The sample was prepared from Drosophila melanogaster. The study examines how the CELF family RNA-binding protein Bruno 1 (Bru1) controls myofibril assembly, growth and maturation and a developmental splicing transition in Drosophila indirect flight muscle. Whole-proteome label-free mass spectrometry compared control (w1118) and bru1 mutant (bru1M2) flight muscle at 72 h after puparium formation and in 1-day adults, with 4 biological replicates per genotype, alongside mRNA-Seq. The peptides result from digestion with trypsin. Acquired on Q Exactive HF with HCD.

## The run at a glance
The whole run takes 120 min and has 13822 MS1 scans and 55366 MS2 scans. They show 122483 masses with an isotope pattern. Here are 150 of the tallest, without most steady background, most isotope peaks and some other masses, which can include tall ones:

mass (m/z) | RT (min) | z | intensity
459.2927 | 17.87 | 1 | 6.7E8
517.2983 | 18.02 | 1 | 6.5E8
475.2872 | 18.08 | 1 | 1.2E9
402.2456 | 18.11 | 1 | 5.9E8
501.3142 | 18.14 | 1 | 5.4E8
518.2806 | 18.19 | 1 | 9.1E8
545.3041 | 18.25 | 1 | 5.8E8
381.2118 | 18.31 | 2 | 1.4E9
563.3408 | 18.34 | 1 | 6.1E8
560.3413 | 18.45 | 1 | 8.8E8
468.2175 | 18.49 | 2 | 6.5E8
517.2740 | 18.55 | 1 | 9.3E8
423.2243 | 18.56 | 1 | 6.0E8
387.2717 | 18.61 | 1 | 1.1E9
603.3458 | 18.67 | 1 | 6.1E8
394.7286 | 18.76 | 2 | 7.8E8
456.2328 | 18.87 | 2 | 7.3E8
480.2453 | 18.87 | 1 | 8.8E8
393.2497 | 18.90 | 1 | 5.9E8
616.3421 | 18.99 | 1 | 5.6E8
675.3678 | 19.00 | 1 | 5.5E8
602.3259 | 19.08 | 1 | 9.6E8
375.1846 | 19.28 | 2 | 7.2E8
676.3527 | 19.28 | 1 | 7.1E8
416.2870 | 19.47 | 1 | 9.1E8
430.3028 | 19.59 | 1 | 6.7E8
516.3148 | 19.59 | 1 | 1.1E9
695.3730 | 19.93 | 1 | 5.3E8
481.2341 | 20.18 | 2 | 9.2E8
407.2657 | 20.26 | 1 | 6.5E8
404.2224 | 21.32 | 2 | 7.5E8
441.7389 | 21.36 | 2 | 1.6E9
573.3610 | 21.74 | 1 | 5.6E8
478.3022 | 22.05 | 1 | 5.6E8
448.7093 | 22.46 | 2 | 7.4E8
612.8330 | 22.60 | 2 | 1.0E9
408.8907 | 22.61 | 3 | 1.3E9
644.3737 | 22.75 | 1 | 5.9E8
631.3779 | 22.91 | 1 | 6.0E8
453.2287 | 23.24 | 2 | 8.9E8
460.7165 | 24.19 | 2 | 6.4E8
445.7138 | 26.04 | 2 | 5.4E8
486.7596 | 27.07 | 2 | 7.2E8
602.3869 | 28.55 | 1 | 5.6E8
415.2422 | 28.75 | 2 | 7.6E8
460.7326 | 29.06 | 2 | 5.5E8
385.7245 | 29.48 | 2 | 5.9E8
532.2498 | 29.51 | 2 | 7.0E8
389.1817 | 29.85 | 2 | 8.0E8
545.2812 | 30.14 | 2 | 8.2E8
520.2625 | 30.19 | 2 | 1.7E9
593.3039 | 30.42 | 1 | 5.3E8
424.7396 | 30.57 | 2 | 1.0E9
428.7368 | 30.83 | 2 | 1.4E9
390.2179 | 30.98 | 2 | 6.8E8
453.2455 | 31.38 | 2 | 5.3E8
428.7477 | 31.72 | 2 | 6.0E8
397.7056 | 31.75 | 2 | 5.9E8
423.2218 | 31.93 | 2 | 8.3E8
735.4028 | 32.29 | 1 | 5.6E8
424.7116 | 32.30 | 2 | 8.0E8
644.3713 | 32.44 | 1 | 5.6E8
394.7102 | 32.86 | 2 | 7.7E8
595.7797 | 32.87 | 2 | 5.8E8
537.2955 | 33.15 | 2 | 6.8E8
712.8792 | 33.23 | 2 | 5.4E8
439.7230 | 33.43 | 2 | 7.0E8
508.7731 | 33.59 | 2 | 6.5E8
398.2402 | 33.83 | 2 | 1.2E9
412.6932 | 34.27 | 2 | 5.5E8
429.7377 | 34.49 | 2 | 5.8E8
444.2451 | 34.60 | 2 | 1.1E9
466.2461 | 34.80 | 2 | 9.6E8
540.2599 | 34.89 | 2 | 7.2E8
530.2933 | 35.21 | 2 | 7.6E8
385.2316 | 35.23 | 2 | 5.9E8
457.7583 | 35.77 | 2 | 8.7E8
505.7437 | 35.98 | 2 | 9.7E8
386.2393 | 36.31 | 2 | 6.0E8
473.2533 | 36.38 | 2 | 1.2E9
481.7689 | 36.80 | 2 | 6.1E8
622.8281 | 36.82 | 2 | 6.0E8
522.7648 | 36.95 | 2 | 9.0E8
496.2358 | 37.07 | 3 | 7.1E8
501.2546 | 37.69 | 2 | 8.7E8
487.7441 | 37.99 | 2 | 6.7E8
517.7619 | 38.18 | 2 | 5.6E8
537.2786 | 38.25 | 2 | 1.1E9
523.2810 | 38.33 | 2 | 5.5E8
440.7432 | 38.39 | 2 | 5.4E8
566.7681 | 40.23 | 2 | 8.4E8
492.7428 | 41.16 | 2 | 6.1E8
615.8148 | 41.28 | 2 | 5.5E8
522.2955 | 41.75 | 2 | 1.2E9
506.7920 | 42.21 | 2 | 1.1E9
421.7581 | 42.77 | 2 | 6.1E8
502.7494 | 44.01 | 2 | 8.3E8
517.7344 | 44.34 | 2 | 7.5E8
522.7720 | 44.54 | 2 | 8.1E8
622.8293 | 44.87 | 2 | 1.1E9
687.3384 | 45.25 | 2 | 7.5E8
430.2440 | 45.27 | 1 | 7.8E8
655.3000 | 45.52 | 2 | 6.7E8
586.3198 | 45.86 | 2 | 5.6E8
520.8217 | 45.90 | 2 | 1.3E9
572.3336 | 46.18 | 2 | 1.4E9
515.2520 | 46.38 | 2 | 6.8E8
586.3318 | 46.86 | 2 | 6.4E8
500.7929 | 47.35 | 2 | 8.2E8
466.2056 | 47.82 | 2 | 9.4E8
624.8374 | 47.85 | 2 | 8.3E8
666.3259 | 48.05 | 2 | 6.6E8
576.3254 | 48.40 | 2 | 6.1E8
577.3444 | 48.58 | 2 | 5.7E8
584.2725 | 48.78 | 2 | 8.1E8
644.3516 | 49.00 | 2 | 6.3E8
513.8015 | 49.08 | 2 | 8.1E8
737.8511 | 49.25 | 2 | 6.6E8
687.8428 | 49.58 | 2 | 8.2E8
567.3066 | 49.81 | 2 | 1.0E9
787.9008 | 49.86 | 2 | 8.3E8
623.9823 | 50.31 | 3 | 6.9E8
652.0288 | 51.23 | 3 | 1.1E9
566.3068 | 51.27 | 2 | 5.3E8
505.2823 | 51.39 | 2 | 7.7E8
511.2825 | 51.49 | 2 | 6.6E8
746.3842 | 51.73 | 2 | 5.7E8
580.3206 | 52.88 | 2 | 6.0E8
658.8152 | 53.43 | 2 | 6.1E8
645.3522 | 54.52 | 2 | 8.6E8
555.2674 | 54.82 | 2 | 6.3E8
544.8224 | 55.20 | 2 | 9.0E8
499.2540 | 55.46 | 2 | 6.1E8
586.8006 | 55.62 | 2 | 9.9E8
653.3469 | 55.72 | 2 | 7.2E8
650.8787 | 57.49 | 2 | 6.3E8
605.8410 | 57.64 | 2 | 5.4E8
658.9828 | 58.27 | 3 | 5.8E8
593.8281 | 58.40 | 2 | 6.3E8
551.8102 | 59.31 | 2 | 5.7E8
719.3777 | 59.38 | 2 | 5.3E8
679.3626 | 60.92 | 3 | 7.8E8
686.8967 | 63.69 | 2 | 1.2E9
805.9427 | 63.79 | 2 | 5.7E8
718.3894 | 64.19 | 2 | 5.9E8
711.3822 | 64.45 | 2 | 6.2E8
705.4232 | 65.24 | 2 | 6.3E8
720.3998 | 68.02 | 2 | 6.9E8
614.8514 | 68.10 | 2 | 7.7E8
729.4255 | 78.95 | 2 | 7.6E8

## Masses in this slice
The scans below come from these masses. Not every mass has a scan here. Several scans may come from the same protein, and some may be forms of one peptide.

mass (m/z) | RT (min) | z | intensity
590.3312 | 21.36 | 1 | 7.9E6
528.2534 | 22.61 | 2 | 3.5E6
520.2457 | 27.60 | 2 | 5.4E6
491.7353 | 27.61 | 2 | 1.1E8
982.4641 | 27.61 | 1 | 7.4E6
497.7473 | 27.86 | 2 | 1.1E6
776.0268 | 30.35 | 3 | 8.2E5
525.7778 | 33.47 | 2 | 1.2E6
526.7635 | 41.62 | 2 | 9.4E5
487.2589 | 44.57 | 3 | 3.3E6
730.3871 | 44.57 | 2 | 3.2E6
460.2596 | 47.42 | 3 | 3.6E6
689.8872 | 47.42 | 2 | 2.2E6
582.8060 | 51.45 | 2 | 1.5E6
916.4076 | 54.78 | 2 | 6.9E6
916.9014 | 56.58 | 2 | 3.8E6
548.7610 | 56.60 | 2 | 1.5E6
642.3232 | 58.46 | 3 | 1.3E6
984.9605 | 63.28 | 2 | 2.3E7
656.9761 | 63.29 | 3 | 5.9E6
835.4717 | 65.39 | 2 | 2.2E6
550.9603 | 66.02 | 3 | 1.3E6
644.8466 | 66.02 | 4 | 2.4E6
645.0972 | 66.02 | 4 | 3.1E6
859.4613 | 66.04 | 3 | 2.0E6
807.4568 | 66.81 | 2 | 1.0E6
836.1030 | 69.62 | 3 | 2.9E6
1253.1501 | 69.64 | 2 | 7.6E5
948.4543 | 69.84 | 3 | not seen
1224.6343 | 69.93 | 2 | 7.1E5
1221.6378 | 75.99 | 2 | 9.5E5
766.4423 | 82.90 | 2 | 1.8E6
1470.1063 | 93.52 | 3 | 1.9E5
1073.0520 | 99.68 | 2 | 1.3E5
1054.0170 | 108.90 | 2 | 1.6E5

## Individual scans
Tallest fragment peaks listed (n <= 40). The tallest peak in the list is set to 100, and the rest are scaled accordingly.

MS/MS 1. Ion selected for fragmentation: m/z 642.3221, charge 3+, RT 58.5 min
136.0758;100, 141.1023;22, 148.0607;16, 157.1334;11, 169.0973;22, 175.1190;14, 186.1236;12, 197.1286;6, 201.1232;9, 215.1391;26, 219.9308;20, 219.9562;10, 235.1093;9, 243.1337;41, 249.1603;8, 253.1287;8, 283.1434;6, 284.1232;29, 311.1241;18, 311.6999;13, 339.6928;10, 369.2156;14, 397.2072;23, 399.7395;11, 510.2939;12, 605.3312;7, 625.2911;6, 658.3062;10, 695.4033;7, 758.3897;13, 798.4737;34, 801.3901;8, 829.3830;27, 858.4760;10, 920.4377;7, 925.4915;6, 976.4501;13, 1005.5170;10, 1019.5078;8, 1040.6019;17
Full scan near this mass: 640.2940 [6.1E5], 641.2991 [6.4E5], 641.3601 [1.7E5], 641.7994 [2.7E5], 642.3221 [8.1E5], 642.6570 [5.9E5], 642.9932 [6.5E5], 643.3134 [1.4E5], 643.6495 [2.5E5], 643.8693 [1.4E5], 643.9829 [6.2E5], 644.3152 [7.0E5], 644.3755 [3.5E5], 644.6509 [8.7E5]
Hits:
1. DEVKDGLYESTVGQSVAK: possible
2. DFVNERVVERNPYMR as its M+1 isotope: unlikely
The evidence is split between these peptides.
Peak labels (best match):
1005.5170  y(10)+
920.4377  b(8)+
201.1232  y(2)-NH3+
858.4760  y(9)-H2O+
136.0758  immonium Y

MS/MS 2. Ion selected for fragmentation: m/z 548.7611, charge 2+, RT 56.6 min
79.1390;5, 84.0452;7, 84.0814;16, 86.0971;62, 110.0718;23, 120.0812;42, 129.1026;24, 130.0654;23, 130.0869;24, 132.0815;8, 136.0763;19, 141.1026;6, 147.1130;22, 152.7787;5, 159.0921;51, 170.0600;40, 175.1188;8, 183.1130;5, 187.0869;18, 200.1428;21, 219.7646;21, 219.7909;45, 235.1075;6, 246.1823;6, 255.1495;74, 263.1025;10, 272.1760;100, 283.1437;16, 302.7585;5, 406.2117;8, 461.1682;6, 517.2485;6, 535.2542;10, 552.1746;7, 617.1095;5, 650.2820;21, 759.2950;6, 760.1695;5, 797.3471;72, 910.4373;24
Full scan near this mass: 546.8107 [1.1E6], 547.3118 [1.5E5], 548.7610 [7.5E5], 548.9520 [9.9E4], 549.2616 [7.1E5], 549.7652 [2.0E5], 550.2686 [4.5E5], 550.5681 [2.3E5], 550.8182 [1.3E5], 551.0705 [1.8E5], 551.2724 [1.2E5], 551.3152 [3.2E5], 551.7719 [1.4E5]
Hits:
1. WIFDEC[Carbamidomethyl]VK: confident
Peak labels:
147.1130  y(1)+
246.1823  y(2)+
406.2117  y(3)+
535.2542  y(4)+
650.2820  y(5)+
797.3471  y(6)+
910.4373  y(7)+
129.1026  y(1)-H2O+
130.0869  y(1)-NH3+
517.2485  y(4)-H2O+
272.1760  a(2)+
235.1075  int FD-CO
263.1025  int FD
552.1746  int FDEC[Carbamidomethyl]
84.0452  immonium E-H2O
84.0814  immonium K-NH3
86.0971  immonium L/I
120.0812  immonium F
159.0921  immonium W

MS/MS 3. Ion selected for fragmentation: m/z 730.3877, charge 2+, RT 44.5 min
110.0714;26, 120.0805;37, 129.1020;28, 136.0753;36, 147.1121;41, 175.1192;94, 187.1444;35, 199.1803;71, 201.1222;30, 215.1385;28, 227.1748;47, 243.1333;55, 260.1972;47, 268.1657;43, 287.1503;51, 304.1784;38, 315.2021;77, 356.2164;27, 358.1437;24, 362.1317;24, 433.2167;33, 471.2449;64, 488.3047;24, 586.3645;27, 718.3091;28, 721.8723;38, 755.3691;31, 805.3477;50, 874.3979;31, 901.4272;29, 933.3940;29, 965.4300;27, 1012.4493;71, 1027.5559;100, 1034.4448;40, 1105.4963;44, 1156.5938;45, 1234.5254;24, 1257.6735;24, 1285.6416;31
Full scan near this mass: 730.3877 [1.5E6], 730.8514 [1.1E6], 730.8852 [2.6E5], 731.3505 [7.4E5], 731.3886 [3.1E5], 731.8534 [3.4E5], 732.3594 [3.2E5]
Hits:
1. FREPTNEINALR: probable
Peak labels:
175.1192  y(1)+
586.3645  y(5)+
1027.5559  y(9)+
1156.5938  y(10)+
304.1784  b(2)+
433.2167  b(3)+
874.3979  b(7)+
1285.6416  b(11)+
287.1503  b(2)-NH3+
721.8723  parent-NH3++
120.0805  immonium F
Further peaks fit a co-eluting peptide: LLEATQSADENNR, 2+, precursor 730.85. Ions: b(2)+ 227.1748, b(3)+ 356.2164, y(6)+ 718.3091, y(8)+ 933.3940, y(9)+ 1034.4448, y(11)+ 1234.5254

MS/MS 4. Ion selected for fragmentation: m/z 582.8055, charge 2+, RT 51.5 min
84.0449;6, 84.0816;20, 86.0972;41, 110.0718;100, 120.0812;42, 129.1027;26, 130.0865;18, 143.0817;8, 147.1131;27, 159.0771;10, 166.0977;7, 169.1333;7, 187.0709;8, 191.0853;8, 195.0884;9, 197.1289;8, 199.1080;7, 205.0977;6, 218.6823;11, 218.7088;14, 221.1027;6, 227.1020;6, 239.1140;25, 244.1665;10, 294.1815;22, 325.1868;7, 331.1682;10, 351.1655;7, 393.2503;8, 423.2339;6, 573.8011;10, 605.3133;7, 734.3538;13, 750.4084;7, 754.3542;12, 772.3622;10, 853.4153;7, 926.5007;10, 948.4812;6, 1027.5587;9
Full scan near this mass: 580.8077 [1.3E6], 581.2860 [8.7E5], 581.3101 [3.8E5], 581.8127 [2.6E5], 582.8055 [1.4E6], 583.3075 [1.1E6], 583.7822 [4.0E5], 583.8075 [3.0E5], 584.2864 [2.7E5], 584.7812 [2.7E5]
Hits:
1. HTALFSDVFK: confident
Peak labels:
147.1131  y(1)+
294.1815  y(2)+
393.2503  y(3)+
926.5007  y(8)+
239.1140  b(2)+
423.2339  b(4)+
772.3622  b(7)+
129.1027  y(1)-H2O+
130.0865  y(1)-NH3+
221.1027  b(2)-H2O+
754.3542  b(7)-H2O+
853.4153  b(8)-H2O+
573.8011  parent-H2O++
84.0816  immonium K-NH3
86.0972  immonium L/I
110.0718  immonium H
120.0812  immonium F

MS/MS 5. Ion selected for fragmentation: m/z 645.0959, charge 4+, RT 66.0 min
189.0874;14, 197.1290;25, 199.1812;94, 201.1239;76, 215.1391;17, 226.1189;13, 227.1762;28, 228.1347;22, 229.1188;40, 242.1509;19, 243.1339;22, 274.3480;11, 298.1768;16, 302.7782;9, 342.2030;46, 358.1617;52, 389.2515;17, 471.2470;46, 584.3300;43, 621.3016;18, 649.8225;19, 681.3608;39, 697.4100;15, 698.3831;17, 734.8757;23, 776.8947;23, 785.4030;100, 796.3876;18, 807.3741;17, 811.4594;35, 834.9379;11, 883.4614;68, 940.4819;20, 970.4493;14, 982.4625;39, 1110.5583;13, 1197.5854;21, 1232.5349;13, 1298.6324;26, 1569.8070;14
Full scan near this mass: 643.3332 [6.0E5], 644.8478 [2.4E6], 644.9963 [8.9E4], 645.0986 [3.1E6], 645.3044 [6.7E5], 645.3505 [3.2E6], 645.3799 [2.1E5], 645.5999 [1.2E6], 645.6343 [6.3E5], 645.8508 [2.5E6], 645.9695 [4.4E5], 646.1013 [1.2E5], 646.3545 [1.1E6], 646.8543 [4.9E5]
Hits:
1. IIDLEINPVTGLTSKWDYENKK as its M+1 isotope: confident
Peak labels:
389.2515  y(3)+
681.3608  y(5)+
796.3876  y(6)+
982.4625  y(7)+
1110.5583  y(8)+
1197.5854  y(9)+
1298.6324  y(10)+
649.8225  y(10)++
471.2470  y(11)+++
734.8757  y(12)++
1569.8070  y(13)+
785.4030  y(13)++
834.9379  y(14)++
883.4614  y(15)++
940.4819  y(16)++
227.1762  b(2)+
342.2030  b(3)+
584.3300  b(5)+
697.4100  b(6)+
811.4594  b(7)+
776.8947  y(13)-NH3++
199.1812  a(2)+
189.0874  int TS
197.1290  int PV
201.1239  int VT
215.1391  int LT
228.1347  int IN
229.1188  int ID
243.1339  int LE
298.1768  int PVT
358.1617  int DLE

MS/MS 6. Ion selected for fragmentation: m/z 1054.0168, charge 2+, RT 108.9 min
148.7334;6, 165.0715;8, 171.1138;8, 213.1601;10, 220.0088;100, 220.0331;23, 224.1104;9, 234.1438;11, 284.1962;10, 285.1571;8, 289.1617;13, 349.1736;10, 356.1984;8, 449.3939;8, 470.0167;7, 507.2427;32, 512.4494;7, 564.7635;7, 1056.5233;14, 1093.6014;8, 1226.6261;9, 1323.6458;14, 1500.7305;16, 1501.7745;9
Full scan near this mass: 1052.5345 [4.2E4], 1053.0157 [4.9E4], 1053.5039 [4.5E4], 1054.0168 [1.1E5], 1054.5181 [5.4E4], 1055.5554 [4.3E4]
Hits: unidentified

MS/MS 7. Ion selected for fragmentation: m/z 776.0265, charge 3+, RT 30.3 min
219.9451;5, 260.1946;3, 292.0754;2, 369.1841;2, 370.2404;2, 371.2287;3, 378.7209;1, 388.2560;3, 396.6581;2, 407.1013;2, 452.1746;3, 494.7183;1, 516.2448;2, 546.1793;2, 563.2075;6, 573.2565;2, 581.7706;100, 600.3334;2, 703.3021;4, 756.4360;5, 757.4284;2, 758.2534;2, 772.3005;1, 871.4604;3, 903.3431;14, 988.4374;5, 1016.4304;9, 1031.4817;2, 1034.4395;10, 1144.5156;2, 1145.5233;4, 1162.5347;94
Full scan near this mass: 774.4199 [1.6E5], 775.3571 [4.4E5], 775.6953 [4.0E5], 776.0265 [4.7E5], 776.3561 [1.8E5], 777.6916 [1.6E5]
Hits: no reliable match

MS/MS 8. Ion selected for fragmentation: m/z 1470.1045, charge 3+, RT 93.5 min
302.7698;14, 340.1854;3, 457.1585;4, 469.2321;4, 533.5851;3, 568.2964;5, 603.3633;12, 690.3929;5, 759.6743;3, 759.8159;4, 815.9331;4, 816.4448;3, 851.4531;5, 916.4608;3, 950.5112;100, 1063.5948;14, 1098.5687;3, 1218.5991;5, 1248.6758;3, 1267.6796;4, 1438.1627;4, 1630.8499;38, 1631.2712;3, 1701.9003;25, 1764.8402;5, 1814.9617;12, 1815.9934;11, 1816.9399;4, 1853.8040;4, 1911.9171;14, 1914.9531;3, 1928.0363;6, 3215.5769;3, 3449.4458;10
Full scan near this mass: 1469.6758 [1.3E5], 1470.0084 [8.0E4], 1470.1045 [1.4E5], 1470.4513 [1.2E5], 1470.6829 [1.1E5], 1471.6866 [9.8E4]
Hits:
1. EQPENLVTHAVSSMQIFPLEEVLIAPYLSNEWRPDLIK as its M+2 isotope: possible
Peak labels:
1630.8499  y(13)+
815.9331  y(13)++
1701.9003  y(14)+
851.4531  y(14)++
1814.9617  y(15)+
1928.0363  y(16)+
1218.5991  b(11)+
1764.8402  b(16)+
1911.9171  b(17)+
340.1854  int PLE
568.2964  int PLEEV

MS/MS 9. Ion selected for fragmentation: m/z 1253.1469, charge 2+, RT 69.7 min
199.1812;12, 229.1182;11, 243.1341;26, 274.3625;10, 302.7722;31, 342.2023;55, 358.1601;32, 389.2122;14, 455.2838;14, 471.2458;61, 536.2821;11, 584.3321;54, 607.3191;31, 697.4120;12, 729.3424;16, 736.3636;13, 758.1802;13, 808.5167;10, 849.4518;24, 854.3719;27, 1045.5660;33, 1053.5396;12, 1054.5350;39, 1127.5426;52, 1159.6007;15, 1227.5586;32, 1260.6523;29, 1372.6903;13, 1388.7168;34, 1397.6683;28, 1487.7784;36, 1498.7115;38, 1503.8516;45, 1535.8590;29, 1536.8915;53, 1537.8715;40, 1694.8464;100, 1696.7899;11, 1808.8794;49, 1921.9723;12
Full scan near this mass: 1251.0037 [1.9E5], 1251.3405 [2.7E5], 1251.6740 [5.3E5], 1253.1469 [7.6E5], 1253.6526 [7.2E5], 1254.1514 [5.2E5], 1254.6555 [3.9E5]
Hits:
1. IIDLEINPVTGLTSK[Carbamidomethyl]WDYENK: unlikely
Peak labels:
854.3719  y(6)+
1227.5586  y(9)+
1397.6683  y(11)+
1498.7115  y(12)+
1694.8464  y(14)+
1808.8794  y(15)+
1921.9723  y(16)+
342.2023  b(3)+
455.2838  b(4)+
584.3321  b(5)+
697.4120  b(6)+
199.1812  a(2)+
358.1601  int DLE
471.2458  int IDLE

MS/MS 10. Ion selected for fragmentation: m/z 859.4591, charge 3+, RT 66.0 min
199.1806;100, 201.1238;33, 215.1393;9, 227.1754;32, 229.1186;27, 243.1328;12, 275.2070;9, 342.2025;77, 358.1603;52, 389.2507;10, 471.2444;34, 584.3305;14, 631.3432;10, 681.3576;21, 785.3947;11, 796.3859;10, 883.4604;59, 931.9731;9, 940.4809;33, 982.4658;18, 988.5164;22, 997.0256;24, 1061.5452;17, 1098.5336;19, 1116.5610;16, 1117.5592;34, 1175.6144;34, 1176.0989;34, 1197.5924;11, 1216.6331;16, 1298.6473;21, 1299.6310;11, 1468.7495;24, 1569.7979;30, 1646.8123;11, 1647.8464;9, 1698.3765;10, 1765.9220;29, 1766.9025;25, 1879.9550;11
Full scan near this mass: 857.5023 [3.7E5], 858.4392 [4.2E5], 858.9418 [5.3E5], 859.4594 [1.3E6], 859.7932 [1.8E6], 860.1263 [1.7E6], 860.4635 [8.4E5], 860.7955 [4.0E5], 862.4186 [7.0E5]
Hits:
1. IIDLEINPVTGLTSKWDYENKK: confident
Peak labels:
275.2070  y(2)+
389.2507  y(3)+
681.3576  y(5)+
796.3859  y(6)+
982.4658  y(7)+
1197.5924  y(9)+
1298.6473  y(10)+
1468.7495  y(12)+
1569.7979  y(13)+
785.3947  y(13)++
1765.9220  y(15)+
883.4604  y(15)++
1879.9550  y(16)+
940.4809  y(16)++
997.0256  y(17)++
1061.5452  y(18)++
1175.6144  y(20)++
227.1754  b(2)+
342.2025  b(3)+
584.3305  b(5)+
931.9731  y(16)-NH3++
988.5164  y(17)-NH3++
199.1806  a(2)+
201.1238  int VT
215.1393  int LT
229.1186  int ID
243.1328  int LE
358.1603  int DLE
471.2444  int IDLE

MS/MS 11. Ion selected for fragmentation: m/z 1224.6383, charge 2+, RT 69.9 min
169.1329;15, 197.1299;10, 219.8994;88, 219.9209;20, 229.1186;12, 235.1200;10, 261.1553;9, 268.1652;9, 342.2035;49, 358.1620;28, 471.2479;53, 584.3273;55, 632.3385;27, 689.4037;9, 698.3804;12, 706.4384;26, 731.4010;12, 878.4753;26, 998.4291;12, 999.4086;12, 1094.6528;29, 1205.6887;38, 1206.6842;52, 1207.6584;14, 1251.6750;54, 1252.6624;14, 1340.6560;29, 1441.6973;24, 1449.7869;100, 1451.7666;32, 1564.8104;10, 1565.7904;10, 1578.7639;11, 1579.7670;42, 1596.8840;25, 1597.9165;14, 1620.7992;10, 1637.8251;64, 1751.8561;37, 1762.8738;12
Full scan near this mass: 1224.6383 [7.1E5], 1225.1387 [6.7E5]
Relative to scan 10, the neutral mass is about 128.09 Da lighter. Shared peaks include scan 10's b(3)+ and b(5)+. Moved by the same mass: that scan's y(3)+ to 261.1553 (y(2)+ here), y(12)+ to 1340.6560 (y(11)+ here), y(13)+ to 1441.6973 (y(12)+ here), y(15)+ to 1637.8251 (y(14)+ here), y(16)+ to 1751.8561 (y(15)+ here).
Hits:
1. IIDLEINPVTGLTSKWDYENK: probable
Peak labels:
261.1553  y(2)+
1340.6560  y(11)+
1441.6973  y(12)+
1637.8251  y(14)+
1751.8561  y(15)+
342.2035  b(3)+
584.3273  b(5)+
1620.7992  y(14)-NH3+
1449.7869  b(14)-NH3+
358.1620  int DLE
471.2479  int IDLE

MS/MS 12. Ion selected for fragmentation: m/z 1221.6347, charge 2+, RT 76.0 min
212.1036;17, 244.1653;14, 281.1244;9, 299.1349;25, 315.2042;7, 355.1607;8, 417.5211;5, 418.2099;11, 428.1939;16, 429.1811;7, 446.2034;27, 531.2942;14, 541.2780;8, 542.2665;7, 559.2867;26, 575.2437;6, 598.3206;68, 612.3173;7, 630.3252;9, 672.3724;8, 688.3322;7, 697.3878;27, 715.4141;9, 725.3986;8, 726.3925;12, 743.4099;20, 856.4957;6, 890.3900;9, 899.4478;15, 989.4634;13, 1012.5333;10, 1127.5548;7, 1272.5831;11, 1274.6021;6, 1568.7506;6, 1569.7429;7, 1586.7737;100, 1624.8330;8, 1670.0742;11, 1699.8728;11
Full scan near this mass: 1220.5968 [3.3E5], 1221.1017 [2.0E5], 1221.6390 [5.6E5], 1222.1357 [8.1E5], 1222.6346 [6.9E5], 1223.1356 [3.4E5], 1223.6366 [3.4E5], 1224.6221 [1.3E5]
Hits:
1. LALPNSFIPTNFDISDVPADAPK: probable
Peak labels:
244.1653  y(2)+
315.2042  y(3)+
598.3206  y(6)+
697.3878  y(7)+
899.4478  y(9)+
1012.5333  y(10)+
1127.5548  y(11)+
1586.7737  y(15)+
1699.8728  y(16)+
743.4099  b(7)+
856.4957  b(8)+
1568.7506  y(15)-H2O+
1569.7429  y(15)-NH3+
725.3986  b(7)-H2O+
726.3925  b(7)-NH3+
715.4141  a(7)+
212.1036  int PN
281.1244  int PNS-H2O
299.1349  int PNS
355.1607  int PADA
446.2034  int PNSF
559.2867  int PNSFI
575.2437  int PTNFD
688.3322  int PTNFDI

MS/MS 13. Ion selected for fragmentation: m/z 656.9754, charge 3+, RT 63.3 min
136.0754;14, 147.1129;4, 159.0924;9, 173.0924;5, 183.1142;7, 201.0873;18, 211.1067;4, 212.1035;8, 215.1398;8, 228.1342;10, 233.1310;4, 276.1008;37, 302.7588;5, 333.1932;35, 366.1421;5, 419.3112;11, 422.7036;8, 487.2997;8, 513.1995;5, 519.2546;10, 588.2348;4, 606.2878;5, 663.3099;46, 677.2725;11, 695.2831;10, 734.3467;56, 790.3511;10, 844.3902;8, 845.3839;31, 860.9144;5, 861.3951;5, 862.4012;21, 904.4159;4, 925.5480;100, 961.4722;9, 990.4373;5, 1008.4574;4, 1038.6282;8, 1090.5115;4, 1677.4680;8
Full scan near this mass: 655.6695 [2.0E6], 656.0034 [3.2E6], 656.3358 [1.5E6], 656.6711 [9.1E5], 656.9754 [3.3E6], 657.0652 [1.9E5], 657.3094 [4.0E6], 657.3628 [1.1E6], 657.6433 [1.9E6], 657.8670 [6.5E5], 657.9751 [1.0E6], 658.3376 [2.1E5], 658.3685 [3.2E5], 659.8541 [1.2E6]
Hits:
1. ASFC[Carbamidomethyl]QTIAEVQAGSGEWK: confident
Peak labels:
147.1129  y(1)+
333.1932  y(2)+
519.2546  y(4)+
606.2878  y(5)+
663.3099  y(6)+
734.3467  y(7)+
862.4012  y(8)+
961.4722  y(9)+
1090.5115  y(10)+
695.2831  b(6)+
1008.4574  b(9)+
844.3902  y(8)-H2O+
845.3839  y(8)-NH3+
422.7036  y(8)-H2O++
677.2725  b(6)-H2O+
790.3511  b(7)-H2O+
861.3951  b(8)-H2O+
990.4373  b(9)-H2O+
173.0924  int AE-CO
201.0873  int AE
215.1398  int TI
228.1342  int VQ
159.0924  immonium W
Further peaks fit a co-eluting peptide: GAM[Oxidation]IPLLDLAQR, 2+, precursor 657.36. Ions: b(3)+ 276.1008, y(4)+ 487.2997, y(8)+ 925.5480, y(9)+ 1038.6282

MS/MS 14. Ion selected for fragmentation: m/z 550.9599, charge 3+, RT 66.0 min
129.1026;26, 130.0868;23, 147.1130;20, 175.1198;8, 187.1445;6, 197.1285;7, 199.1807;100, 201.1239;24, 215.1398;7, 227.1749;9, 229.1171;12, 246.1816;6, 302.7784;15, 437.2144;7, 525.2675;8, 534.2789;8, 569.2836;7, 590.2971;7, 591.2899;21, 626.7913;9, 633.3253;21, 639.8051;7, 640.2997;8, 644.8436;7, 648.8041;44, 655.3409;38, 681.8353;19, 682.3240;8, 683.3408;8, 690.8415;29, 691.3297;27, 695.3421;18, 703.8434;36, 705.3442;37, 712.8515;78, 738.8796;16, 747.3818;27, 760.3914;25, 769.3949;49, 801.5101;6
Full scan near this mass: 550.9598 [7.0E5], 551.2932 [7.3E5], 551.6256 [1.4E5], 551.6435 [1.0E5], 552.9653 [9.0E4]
Hits: not identified

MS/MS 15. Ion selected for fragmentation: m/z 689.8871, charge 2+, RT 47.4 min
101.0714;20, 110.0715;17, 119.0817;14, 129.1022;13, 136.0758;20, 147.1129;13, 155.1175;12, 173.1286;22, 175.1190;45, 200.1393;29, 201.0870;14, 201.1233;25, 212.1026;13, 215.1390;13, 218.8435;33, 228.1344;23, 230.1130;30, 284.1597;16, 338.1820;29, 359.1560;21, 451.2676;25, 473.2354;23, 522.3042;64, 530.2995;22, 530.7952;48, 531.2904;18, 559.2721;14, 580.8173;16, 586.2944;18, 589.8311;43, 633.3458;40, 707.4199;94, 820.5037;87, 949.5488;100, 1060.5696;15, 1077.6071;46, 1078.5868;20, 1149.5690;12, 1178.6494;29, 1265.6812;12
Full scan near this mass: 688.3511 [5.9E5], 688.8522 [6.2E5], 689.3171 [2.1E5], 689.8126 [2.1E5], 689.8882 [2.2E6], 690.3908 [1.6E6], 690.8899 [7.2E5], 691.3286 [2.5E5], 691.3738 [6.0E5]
Hits:
1. LSTQEIK[Carbamidomethyl]ALYR: probable
Peak labels:
175.1190  y(1)+
338.1820  y(2)+
451.2676  y(3)+
522.3042  y(4)+
707.4199  y(5)+
820.5037  y(6)+
949.5488  y(7)+
1077.6071  y(8)+
1178.6494  y(9)+
589.8311  y(9)++
1265.6812  y(10)+
633.3458  y(10)++
201.1233  b(2)+
559.2721  b(5)+
1060.5696  y(8)-NH3+
530.2995  y(8)-H2O++
530.7952  y(8)-NH3++
284.1597  b(3)-H2O+
173.1286  a(2)+
212.1026  int TQ-H2O
230.1130  int TQ
359.1560  int TQE
101.0714  immonium Q
136.0758  immonium Y

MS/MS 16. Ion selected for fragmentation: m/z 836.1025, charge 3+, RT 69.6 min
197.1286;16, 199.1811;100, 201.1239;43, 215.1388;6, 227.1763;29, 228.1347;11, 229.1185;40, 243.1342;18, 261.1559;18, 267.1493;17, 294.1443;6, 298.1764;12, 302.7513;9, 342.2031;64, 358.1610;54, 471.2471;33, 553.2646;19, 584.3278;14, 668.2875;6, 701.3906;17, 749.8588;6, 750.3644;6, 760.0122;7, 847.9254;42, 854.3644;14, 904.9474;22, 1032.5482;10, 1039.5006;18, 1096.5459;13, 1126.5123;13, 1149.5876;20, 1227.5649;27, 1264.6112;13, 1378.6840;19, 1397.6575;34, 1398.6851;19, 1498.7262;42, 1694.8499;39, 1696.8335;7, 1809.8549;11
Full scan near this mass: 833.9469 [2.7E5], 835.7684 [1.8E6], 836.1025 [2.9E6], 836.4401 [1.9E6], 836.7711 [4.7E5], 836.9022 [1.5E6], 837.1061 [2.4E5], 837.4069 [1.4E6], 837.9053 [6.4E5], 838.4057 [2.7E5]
Hits:
1. IIDLEINPVTGLTSK[Carboxymethyl]WDYENK: unlikely
Peak labels:
261.1559  y(2)+
553.2646  y(4)+
668.2875  y(5)+
854.3644  y(6)+
750.3644  y(12)++
1809.8549  y(15)+
227.1763  b(2)+
342.2031  b(3)+
584.3278  b(5)+
199.1811  a(2)+
298.1764  int PVT
358.1610  int DLE
471.2471  int IDLE

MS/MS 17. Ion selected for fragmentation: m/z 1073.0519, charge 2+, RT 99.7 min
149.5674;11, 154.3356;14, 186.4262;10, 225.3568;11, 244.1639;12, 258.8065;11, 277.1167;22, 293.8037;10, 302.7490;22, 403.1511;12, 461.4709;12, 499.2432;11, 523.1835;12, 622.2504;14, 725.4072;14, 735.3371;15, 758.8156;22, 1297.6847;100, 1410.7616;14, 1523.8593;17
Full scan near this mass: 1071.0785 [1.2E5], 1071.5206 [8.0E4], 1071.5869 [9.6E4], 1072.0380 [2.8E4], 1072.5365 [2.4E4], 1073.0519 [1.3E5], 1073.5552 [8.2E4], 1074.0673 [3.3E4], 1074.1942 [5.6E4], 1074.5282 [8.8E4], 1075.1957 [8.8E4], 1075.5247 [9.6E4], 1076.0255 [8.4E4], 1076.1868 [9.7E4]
Hits:
1. DMFEVLLPAMQAILEEAPK: probable
Peak labels:
244.1639  y(2)+
1297.6847  y(12)+
1410.7616  y(13)+
1523.8593  y(14)+
523.1835  b(4)+
622.2504  b(5)+
735.3371  b(6)+
277.1167  int FE

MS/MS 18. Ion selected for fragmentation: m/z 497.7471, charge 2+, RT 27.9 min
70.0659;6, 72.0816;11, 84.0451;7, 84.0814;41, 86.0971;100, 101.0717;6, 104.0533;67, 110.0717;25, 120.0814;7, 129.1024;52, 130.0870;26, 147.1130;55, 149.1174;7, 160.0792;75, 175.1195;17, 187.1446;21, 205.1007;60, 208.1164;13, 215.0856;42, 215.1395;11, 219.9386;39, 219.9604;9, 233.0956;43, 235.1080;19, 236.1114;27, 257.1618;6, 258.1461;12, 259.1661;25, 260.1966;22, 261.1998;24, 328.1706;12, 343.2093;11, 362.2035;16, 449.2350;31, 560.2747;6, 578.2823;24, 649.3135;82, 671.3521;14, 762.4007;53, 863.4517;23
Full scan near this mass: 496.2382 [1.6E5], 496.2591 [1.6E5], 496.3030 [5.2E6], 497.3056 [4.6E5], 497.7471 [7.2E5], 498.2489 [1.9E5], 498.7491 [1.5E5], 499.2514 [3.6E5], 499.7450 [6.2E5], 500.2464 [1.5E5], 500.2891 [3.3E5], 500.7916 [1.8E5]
Hits:
1. MTIAESSQK: confident
Peak labels:
147.1130  y(1)+
362.2035  y(3)+
449.2350  y(4)+
578.2823  y(5)+
649.3135  y(6)+
762.4007  y(7)+
863.4517  y(8)+
233.0956  b(2)+
129.1024  y(1)-H2O+
130.0870  y(1)-NH3+
257.1618  y(2)-H2O+
258.1461  y(2)-NH3+
215.0856  b(2)-H2O+
328.1706  b(3)-H2O+
205.1007  a(2)+
187.1446  int TI-CO
215.1395  int TI
84.0451  immonium E-H2O
84.0814  immonium K-NH3
86.0971  immonium L/I
101.0717  immonium Q
104.0533  immonium M

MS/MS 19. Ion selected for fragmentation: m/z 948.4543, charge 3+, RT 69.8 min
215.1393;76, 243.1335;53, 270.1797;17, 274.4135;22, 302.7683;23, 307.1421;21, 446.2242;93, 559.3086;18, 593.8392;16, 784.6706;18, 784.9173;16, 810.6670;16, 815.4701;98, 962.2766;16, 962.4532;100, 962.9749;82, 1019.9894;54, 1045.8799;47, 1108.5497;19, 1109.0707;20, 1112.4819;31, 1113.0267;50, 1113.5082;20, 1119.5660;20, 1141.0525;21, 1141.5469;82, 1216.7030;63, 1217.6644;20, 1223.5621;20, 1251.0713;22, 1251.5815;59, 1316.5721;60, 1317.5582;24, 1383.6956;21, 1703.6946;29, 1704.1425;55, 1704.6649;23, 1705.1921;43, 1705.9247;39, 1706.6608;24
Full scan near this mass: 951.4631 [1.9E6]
Hits:
1. EIVGYGWN[Deamidated]GTAC[Carbamidomethyl]YADRVDYPLPAVR: unlikely
Peak labels:
815.4701  y(7)+
1019.9894  y(18)++
1113.0267  y(19)++
1141.5469  y(20)++
1251.5815  y(22)++
243.1335  b(2)+
215.1393  a(2)+
270.1797  int IVG

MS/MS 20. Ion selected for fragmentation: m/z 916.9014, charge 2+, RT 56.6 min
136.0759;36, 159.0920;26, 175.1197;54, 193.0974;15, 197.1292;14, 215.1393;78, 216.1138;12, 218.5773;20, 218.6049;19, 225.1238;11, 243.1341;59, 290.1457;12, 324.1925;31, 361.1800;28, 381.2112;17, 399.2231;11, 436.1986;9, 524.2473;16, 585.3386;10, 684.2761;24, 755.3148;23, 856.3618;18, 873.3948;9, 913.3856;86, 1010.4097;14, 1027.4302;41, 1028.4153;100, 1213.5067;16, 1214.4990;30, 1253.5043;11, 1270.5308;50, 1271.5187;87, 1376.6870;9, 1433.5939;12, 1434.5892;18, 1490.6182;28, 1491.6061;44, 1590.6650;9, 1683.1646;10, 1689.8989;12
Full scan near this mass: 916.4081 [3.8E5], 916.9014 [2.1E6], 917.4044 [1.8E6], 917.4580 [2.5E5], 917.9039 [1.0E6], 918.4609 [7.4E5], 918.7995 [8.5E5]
Hits:
1. EIVGYGWN[Deamidated]GTAC[Carbamidomethyl]YADR: possible
Peak labels:
175.1197  y(1)+
290.1457  y(2)+
361.1800  y(3)+
524.2473  y(4)+
684.2761  y(5)+
755.3148  y(6)+
856.3618  y(7)+
913.3856  y(8)+
1028.4153  y(9)+
1214.4990  y(10)+
1271.5187  y(11)+
1434.5892  y(12)+
1491.6061  y(13)+
1590.6650  y(14)+
243.1341  b(2)+
399.2231  b(4)+
1010.4097  y(9)-H2O+
1253.5043  y(11)-H2O+
225.1238  b(2)-H2O+
324.1925  b(3)-H2O+
381.2112  b(4)-H2O+
215.1393  a(2)+
136.0759  immonium Y
159.0920  immonium W

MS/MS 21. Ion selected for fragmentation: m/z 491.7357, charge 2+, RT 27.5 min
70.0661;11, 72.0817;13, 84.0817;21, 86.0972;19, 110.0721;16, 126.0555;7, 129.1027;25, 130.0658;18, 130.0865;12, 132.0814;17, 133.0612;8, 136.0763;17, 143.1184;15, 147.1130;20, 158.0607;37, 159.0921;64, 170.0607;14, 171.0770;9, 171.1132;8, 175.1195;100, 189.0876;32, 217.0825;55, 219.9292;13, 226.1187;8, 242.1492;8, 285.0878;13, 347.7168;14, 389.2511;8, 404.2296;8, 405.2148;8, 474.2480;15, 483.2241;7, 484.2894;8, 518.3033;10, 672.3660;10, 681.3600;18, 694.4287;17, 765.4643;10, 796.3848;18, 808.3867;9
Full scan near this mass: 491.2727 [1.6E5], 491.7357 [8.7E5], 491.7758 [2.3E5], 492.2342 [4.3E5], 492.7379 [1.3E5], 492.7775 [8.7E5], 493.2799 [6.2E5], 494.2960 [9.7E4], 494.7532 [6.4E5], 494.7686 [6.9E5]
Relative to scan 10, this peptide measures about 1593.90 Da lighter. Shared peaks include that scan's y(3)+, y(5)+ and y(6)+.
Hits:
1. WDYENKK: confident
Peak labels:
147.1130  y(1)+
389.2511  y(3)+
681.3600  y(5)+
796.3848  y(6)+
129.1027  y(1)-H2O+
130.0865  y(1)-NH3+
483.2241  parent-NH3++
84.0817  immonium K-NH3
136.0763  immonium Y
159.0921  immonium W

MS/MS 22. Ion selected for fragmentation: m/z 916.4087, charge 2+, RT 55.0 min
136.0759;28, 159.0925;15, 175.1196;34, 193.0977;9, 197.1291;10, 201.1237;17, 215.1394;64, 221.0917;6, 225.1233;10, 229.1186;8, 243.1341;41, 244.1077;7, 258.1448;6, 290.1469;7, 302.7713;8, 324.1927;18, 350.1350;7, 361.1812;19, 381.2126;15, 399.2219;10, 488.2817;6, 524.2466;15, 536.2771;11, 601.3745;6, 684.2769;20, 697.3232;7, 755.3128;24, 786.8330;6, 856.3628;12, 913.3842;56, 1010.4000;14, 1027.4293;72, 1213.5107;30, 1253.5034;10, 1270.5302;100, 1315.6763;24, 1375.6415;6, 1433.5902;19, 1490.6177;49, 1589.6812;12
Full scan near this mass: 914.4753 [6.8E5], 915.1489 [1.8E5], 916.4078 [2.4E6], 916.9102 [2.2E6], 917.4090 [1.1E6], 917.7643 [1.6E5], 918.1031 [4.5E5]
Hits:
1. EIVGYGWNGTAC[Carbamidomethyl]YADR: confident
Peak labels:
175.1196  y(1)+
290.1469  y(2)+
361.1812  y(3)+
524.2466  y(4)+
684.2769  y(5)+
755.3128  y(6)+
856.3628  y(7)+
913.3842  y(8)+
1027.4293  y(9)+
1213.5107  y(10)+
1270.5302  y(11)+
1433.5902  y(12)+
1490.6177  y(13)+
1589.6812  y(14)+
243.1341  b(2)+
399.2219  b(4)+
1010.4000  y(9)-NH3+
1253.5034  y(11)-NH3+
786.8330  y(14)-NH3++
225.1233  b(2)-H2O+
324.1927  b(3)-H2O+
381.2126  b(4)-H2O+
215.1394  a(2)+
193.0977  int GY-CO
221.0917  int GY
244.1077  int GW
350.1350  int YAD
136.0759  immonium Y
159.0925  immonium W

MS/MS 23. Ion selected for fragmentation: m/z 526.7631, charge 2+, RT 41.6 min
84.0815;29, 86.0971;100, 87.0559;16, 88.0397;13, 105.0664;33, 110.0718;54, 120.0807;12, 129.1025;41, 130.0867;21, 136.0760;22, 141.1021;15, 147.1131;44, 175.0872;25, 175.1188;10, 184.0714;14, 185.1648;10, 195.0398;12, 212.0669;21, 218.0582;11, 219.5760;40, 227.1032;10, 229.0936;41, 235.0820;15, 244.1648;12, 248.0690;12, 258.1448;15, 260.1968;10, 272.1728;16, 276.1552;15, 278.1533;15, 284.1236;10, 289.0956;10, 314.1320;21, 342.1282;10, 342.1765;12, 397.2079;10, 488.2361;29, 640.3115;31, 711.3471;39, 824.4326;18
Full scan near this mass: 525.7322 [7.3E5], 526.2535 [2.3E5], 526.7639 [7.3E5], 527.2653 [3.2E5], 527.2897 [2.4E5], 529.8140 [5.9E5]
Hits:
1. NNLAGC[Carbamidomethyl]YLK: confident
Peak labels:
147.1131  y(1)+
260.1968  y(2)+
640.3115  y(5)+
711.3471  y(6)+
824.4326  y(7)+
229.0936  b(2)+
342.1765  b(3)+
129.1025  y(1)-H2O+
130.0867  y(1)-NH3+
212.0669  b(2)-NH3+
87.0559  a(1)+
218.0582  int GC[Carbamidomethyl]
289.0956  int AGC[Carbamidomethyl]
84.0815  immonium K-NH3
86.0971  immonium L/I
136.0760  immonium Y

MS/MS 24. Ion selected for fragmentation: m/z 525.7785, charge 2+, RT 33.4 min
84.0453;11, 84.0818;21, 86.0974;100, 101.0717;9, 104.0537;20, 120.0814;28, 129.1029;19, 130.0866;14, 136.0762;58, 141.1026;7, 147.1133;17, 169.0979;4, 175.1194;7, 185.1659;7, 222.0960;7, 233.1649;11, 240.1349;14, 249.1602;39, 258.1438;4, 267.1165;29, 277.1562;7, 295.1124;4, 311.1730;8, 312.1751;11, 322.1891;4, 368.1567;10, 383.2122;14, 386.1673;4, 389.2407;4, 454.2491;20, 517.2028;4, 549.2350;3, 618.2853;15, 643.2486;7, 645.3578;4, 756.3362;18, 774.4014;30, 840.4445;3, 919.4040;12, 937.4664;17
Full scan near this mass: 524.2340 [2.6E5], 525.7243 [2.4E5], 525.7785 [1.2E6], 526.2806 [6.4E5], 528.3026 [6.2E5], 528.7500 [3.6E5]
Hits:
1. IYEQQIEK: confident
Peak labels:
147.1133  y(1)+
389.2407  y(3)+
645.3578  y(5)+
774.4014  y(6)+
937.4664  y(7)+
277.1562  b(2)+
129.1029  y(1)-H2O+
130.0866  y(1)-NH3+
258.1438  y(2)-H2O+
249.1602  a(2)+
368.1567  int EQQ-H2O
386.1673  int EQQ
549.2350  int YEQQ
84.0453  immonium E-H2O
84.0818  immonium K-NH3
86.0974  immonium L/I
101.0717  immonium Q
136.0762  immonium Y

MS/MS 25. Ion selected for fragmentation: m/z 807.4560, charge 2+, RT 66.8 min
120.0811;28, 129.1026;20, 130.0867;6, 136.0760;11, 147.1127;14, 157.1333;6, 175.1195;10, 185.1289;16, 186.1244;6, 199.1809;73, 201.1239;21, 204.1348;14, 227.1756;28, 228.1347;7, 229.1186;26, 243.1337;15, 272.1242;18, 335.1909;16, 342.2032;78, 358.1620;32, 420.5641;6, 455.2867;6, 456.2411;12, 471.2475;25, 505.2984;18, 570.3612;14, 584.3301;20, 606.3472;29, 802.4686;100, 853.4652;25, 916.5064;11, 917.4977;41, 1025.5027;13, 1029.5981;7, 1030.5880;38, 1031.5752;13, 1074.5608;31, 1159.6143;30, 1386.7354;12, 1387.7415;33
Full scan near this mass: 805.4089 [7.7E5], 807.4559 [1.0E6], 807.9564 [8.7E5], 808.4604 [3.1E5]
Relative to scan 11, this peptide measures about 834.36 Da lighter. The peaks in common include that scan's b(3)+ and b(5)+. Moved by the same mass: scan 11's y(15)+ to 917.4977 (y(9)+ here).
Hits:
1. IIDLEIN[Deamidated]PVTGLTSK: confident
Peak labels:
147.1127  y(1)+
335.1909  y(3)+
505.2984  y(5)+
606.3472  y(6)+
802.4686  y(8)+
917.4977  y(9)+
1030.5880  y(10)+
1159.6143  y(11)+
1387.7415  y(13)+
227.1756  b(2)+
342.2032  b(3)+
455.2867  b(4)+
584.3301  b(5)+
129.1026  y(1)-H2O+
130.0867  y(1)-NH3+
199.1809  a(2)+
201.1239  int VT
229.1186  int ID
243.1337  int LE
358.1620  int DLE
471.2475  int IDLE

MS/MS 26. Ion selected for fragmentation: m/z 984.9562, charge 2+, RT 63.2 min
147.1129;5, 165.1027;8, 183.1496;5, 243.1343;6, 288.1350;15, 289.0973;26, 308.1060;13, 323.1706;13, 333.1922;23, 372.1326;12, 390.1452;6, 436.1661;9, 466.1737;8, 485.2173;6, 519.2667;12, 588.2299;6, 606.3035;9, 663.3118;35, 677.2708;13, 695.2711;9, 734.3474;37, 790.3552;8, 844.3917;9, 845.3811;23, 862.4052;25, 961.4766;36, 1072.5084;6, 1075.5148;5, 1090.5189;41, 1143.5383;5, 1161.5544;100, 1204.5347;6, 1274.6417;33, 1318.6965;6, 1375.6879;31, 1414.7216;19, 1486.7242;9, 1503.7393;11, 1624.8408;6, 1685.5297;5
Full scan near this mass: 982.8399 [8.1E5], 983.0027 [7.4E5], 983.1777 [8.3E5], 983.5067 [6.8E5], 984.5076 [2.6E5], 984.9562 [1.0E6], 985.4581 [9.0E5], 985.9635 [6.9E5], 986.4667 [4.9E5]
The same neutral mass as scan 13, at another charge and at about the same time. Shared peaks include scan 13's y(1)+, y(2)+, y(6)+, y(7)+, y(8)+, y(9)+ and y(10)+.
Hits:
1. ASFC[Carbamidomethyl]QTIAEVQAGSGEWK: confident
Peak labels:
147.1129  y(1)+
333.1922  y(2)+
663.3118  y(6)+
734.3474  y(7)+
862.4052  y(8)+
961.4766  y(9)+
1090.5189  y(10)+
1161.5544  y(11)+
1274.6417  y(12)+
1375.6879  y(13)+
1503.7393  y(14)+
466.1737  b(4)+
844.3917  y(8)-H2O+
845.3811  y(8)-NH3+
1072.5084  y(10)-H2O+
1143.5383  y(11)-H2O+
1486.7242  y(14)-NH3+
288.1350  b(3)-H2O+
677.2708  b(6)-H2O+
790.3552  b(7)-H2O+
289.0973  int C[Carbamidomethyl]Q
308.1060  int FC[Carbamidomethyl]
372.1326  int C[Carbamidomethyl]QT-H2O
390.1452  int C[Carbamidomethyl]QT
436.1661  int FC[Carbamidomethyl]Q

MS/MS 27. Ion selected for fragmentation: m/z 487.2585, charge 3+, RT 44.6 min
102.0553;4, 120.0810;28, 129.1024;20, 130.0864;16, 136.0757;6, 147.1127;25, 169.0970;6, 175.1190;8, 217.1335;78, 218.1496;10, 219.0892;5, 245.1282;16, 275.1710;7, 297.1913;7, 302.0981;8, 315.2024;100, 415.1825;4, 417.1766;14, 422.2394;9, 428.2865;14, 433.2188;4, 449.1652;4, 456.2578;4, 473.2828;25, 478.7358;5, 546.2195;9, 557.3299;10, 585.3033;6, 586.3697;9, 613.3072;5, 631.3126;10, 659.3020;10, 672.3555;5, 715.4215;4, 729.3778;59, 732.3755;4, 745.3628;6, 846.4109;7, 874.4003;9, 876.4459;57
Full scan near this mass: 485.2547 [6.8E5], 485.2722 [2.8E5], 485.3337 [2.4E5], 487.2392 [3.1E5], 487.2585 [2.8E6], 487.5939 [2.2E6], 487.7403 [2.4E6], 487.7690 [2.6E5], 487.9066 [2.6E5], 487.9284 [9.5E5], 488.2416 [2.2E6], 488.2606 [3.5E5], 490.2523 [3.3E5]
The same neutral mass as scan 3, at another charge and at about the same time. Recurring here: scan 3's b(3)+, b(7)+, y(1)+ and y(5)+.
Hits:
1. FREPTNEINALR: confident
Peak labels:
175.1190  y(1)+
473.2828  y(4)+
586.3697  y(5)+
715.4215  y(6)+
433.2188  b(3)+
631.3126  b(5)+
745.3628  b(6)+
874.4003  b(7)+
456.2578  y(4)-NH3+
613.3072  b(5)-H2O+
846.4109  a(7)+
102.0553  immonium E
120.0810  immonium F

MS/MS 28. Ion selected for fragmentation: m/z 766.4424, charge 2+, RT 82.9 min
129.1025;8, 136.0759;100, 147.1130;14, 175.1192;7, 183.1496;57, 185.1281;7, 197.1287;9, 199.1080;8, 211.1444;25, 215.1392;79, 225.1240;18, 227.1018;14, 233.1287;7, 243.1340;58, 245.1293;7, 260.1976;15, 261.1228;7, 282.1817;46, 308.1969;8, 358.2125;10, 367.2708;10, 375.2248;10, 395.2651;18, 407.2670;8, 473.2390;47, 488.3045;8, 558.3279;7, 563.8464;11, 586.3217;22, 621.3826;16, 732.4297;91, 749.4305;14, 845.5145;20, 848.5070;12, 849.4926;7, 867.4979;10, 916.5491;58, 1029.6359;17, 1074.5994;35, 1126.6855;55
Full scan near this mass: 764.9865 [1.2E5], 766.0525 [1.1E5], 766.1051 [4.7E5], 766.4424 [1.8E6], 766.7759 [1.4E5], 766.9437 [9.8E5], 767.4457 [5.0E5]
Hits:
1. ELYPIALPFLDIK: confident
Peak labels:
147.1130  y(1)+
260.1976  y(2)+
375.2248  y(3)+
488.3045  y(4)+
732.4297  y(6)+
845.5145  y(7)+
916.5491  y(8)+
1029.6359  y(9)+
1126.6855  y(10)+
563.8464  y(10)++
243.1340  b(2)+
129.1025  y(1)-H2O+
225.1240  b(2)-H2O+
215.1392  a(2)+
183.1496  int PI-CO
185.1281  int IA
211.1444  int PI
233.1287  int YP-CO
245.1293  int PF
261.1228  int YP
282.1817  int PIA
358.2125  int LPF
395.2651  int PIAL
473.2390  int PFLD
586.3217  int PFLDI
136.0759  immonium Y

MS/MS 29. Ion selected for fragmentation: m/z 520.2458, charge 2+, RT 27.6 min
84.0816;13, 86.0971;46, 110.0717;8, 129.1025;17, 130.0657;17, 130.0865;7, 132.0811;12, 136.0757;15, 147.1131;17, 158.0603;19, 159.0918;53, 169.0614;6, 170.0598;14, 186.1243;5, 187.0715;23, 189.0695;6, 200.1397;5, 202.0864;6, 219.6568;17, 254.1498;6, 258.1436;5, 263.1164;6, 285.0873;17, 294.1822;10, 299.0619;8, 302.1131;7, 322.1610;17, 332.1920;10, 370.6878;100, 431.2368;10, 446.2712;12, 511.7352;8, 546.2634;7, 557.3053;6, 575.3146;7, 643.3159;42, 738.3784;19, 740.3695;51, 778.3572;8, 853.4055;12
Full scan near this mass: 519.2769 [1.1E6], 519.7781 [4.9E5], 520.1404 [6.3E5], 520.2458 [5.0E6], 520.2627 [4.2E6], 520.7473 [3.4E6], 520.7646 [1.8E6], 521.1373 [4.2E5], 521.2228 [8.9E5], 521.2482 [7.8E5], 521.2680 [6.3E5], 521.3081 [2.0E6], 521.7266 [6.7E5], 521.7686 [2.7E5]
Relative to scan 21, the neutral mass is about 57.02 Da heavier. Shared peaks include that scan's y(1)+. Shifted by that mass: scan 21's y(3)+ to 446.2712, y(5)+ to 738.3784, y(6)+ to 853.4055.
Hits:
1. WDYENK[Carbamidomethyl]K: likely
Peak labels:
147.1131  y(1)+
446.2712  y(3)+
575.3146  y(4)+
738.3784  y(5)+
853.4055  y(6)+
302.1131  b(2)+
129.1025  y(1)-H2O+
130.0865  y(1)-NH3+
557.3053  y(4)-H2O+
511.7352  parent-NH3++
84.0816  immonium K-NH3
136.0757  immonium Y
159.0918  immonium W

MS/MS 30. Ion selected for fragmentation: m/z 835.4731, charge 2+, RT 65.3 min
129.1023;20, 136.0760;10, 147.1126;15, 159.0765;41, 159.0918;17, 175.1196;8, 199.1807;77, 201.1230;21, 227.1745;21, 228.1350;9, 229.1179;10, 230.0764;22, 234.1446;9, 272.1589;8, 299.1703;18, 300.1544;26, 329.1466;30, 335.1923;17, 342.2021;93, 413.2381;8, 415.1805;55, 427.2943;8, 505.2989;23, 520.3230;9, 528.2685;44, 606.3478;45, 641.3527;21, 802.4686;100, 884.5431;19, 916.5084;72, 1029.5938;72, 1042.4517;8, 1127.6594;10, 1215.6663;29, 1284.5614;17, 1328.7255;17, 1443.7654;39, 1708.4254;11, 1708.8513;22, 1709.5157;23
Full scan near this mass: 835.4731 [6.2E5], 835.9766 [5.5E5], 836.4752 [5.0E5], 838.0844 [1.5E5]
Compared with scan 25, the neutral mass is about 56.03 Da heavier. Shared peaks include scan 25's b(2)+, b(3)+, y(1)+, y(3)+, y(5)+, y(6)+ and y(8)+. Moved by the same mass: scan 25's y(11)+ to 1215.6663, y(13)+ to 1443.7654.
Hits:
1. IIDLE[Carbamidomethyl]INPVTGLTSK: probable
Peak labels:
147.1126  y(1)+
234.1446  y(2)+
335.1923  y(3)+
505.2989  y(5)+
606.3478  y(6)+
802.4686  y(8)+
916.5084  y(9)+
1029.5938  y(10)+
1215.6663  y(11)+
1328.7255  y(12)+
1443.7654  y(13)+
227.1745  b(2)+
342.2021  b(3)+
641.3527  b(5)+
129.1023  y(1)-H2O+
199.1807  a(2)+
159.0765  int TG
201.1230  int VT
228.1350  int IN
229.1179  int ID
272.1589  int TGL
300.1544  int LE[Carbamidomethyl]
413.2381  int LE[Carbamidomethyl]I
415.1805  int DLE[Carbamidomethyl]
528.2685  int IDLE[Carbamidomethyl]

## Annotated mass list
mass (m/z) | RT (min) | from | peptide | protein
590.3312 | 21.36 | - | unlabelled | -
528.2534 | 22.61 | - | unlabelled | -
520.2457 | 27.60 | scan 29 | WDYENK[Carbamidomethyl]K (uncertain) | COX4, if the peptide is right
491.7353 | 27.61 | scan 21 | WDYENKK | COX4
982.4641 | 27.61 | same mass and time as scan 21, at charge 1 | WDYENKK | COX4
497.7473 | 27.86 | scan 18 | MTIAESSQK | Ide
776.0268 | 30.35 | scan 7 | unlabelled | -
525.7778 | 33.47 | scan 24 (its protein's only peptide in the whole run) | IYEQQIEK | Uch-L5 (rests on one peptide)
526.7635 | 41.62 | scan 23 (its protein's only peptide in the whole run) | NNLAGC[Carbamidomethyl]YLK | Klc (rests on one peptide)
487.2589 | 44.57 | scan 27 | FREPTNEINALR | COX4
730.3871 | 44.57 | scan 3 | FREPTNEINALR | COX4
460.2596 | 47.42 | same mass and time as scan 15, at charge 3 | LSTQEIK[Carbamidomethyl]ALYR | COX4
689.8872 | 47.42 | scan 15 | LSTQEIK[Carbamidomethyl]ALYR | COX4
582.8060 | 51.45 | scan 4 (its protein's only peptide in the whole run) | HTALFSDVFK | NOL1/NOP2/Sun domain family member 4 (Q9VPX3) (rests on one peptide)
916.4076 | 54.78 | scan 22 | EIVGYGWNGTAC[Carbamidomethyl]YADR | COX4
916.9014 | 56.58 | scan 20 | EIVGYGWN[Deamidated]GTAC[Carbamidomethyl]YADR (uncertain) | COX4, if the peptide is right
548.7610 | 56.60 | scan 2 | WIFDEC[Carbamidomethyl]VK | Ide
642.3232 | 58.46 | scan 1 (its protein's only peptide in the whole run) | DEVKDGLYESTVGQSVAK (only a guess) | Prim2, if the peptide is right (rests on one peptide)
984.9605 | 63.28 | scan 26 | ASFC[Carbamidomethyl]QTIAEVQAGSGEWK | COX4
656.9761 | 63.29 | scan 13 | ASFC[Carbamidomethyl]QTIAEVQAGSGEWK | COX4
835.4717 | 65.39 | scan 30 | IIDLE[Carbamidomethyl]INPVTGLTSK | COX4
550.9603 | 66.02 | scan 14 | unlabelled | -
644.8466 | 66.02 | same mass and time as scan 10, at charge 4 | IIDLEINPVTGLTSKWDYENKK | COX4
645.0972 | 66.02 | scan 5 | IIDLEINPVTGLTSKWDYENKK as its M+1 isotope | COX4
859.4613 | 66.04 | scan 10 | IIDLEINPVTGLTSKWDYENKK | COX4
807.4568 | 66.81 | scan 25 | IIDLEIN[Deamidated]PVTGLTSK | COX4
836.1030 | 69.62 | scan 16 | IIDLEINPVTGLTSK[Carboxymethyl]WDYENK (only a guess) | COX4, if the peptide is right
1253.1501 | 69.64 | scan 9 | IIDLEINPVTGLTSK[Carbamidomethyl]WDYENK (only a guess) | COX4, if the peptide is right
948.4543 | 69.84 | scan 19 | EIVGYGWN[Deamidated]GTAC[Carbamidomethyl]YADRVDYPLPAVR (only a guess) | COX4, if the peptide is right
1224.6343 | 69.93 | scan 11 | IIDLEINPVTGLTSKWDYENK | COX4
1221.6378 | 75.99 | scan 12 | LALPNSFIPTNFDISDVPADAPK | Ide
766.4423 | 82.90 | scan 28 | ELYPIALPFLDIK | Ide
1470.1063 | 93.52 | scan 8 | EQPENLVTHAVSSMQIFPLEEVLIAPYLSNEWRPDLIK as its M+2 isotope (uncertain) | Ide, if the peptide is right
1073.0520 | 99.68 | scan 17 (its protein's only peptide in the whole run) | DMFEVLLPAMQAILEEAPK | RE21427p (C7LAD5) (rests on one peptide)
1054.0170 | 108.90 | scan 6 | unlabelled | -

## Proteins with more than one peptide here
- Scans 2, 12, 18 and 28: 4 peptides of Insulin-degrading enzyme (Ide, P22817). These scans cover residues 1-9, 382-389, 497-519 and 970-982 of its 990 residues. Scan 8 may belong here too.
- Scans 3, 5, 10, 11, 13, 15, 21, 22, 25, 26, 27 and 30: 8 peptides of Cytochrome c oxidase subunit 4 (COX4, Q9VIQ8). These scans cover residues 40-55, 65-76, 86-114 and 158-179 of its 182 residues. Scans 9, 16, 19, 20 and 29 may belong here too.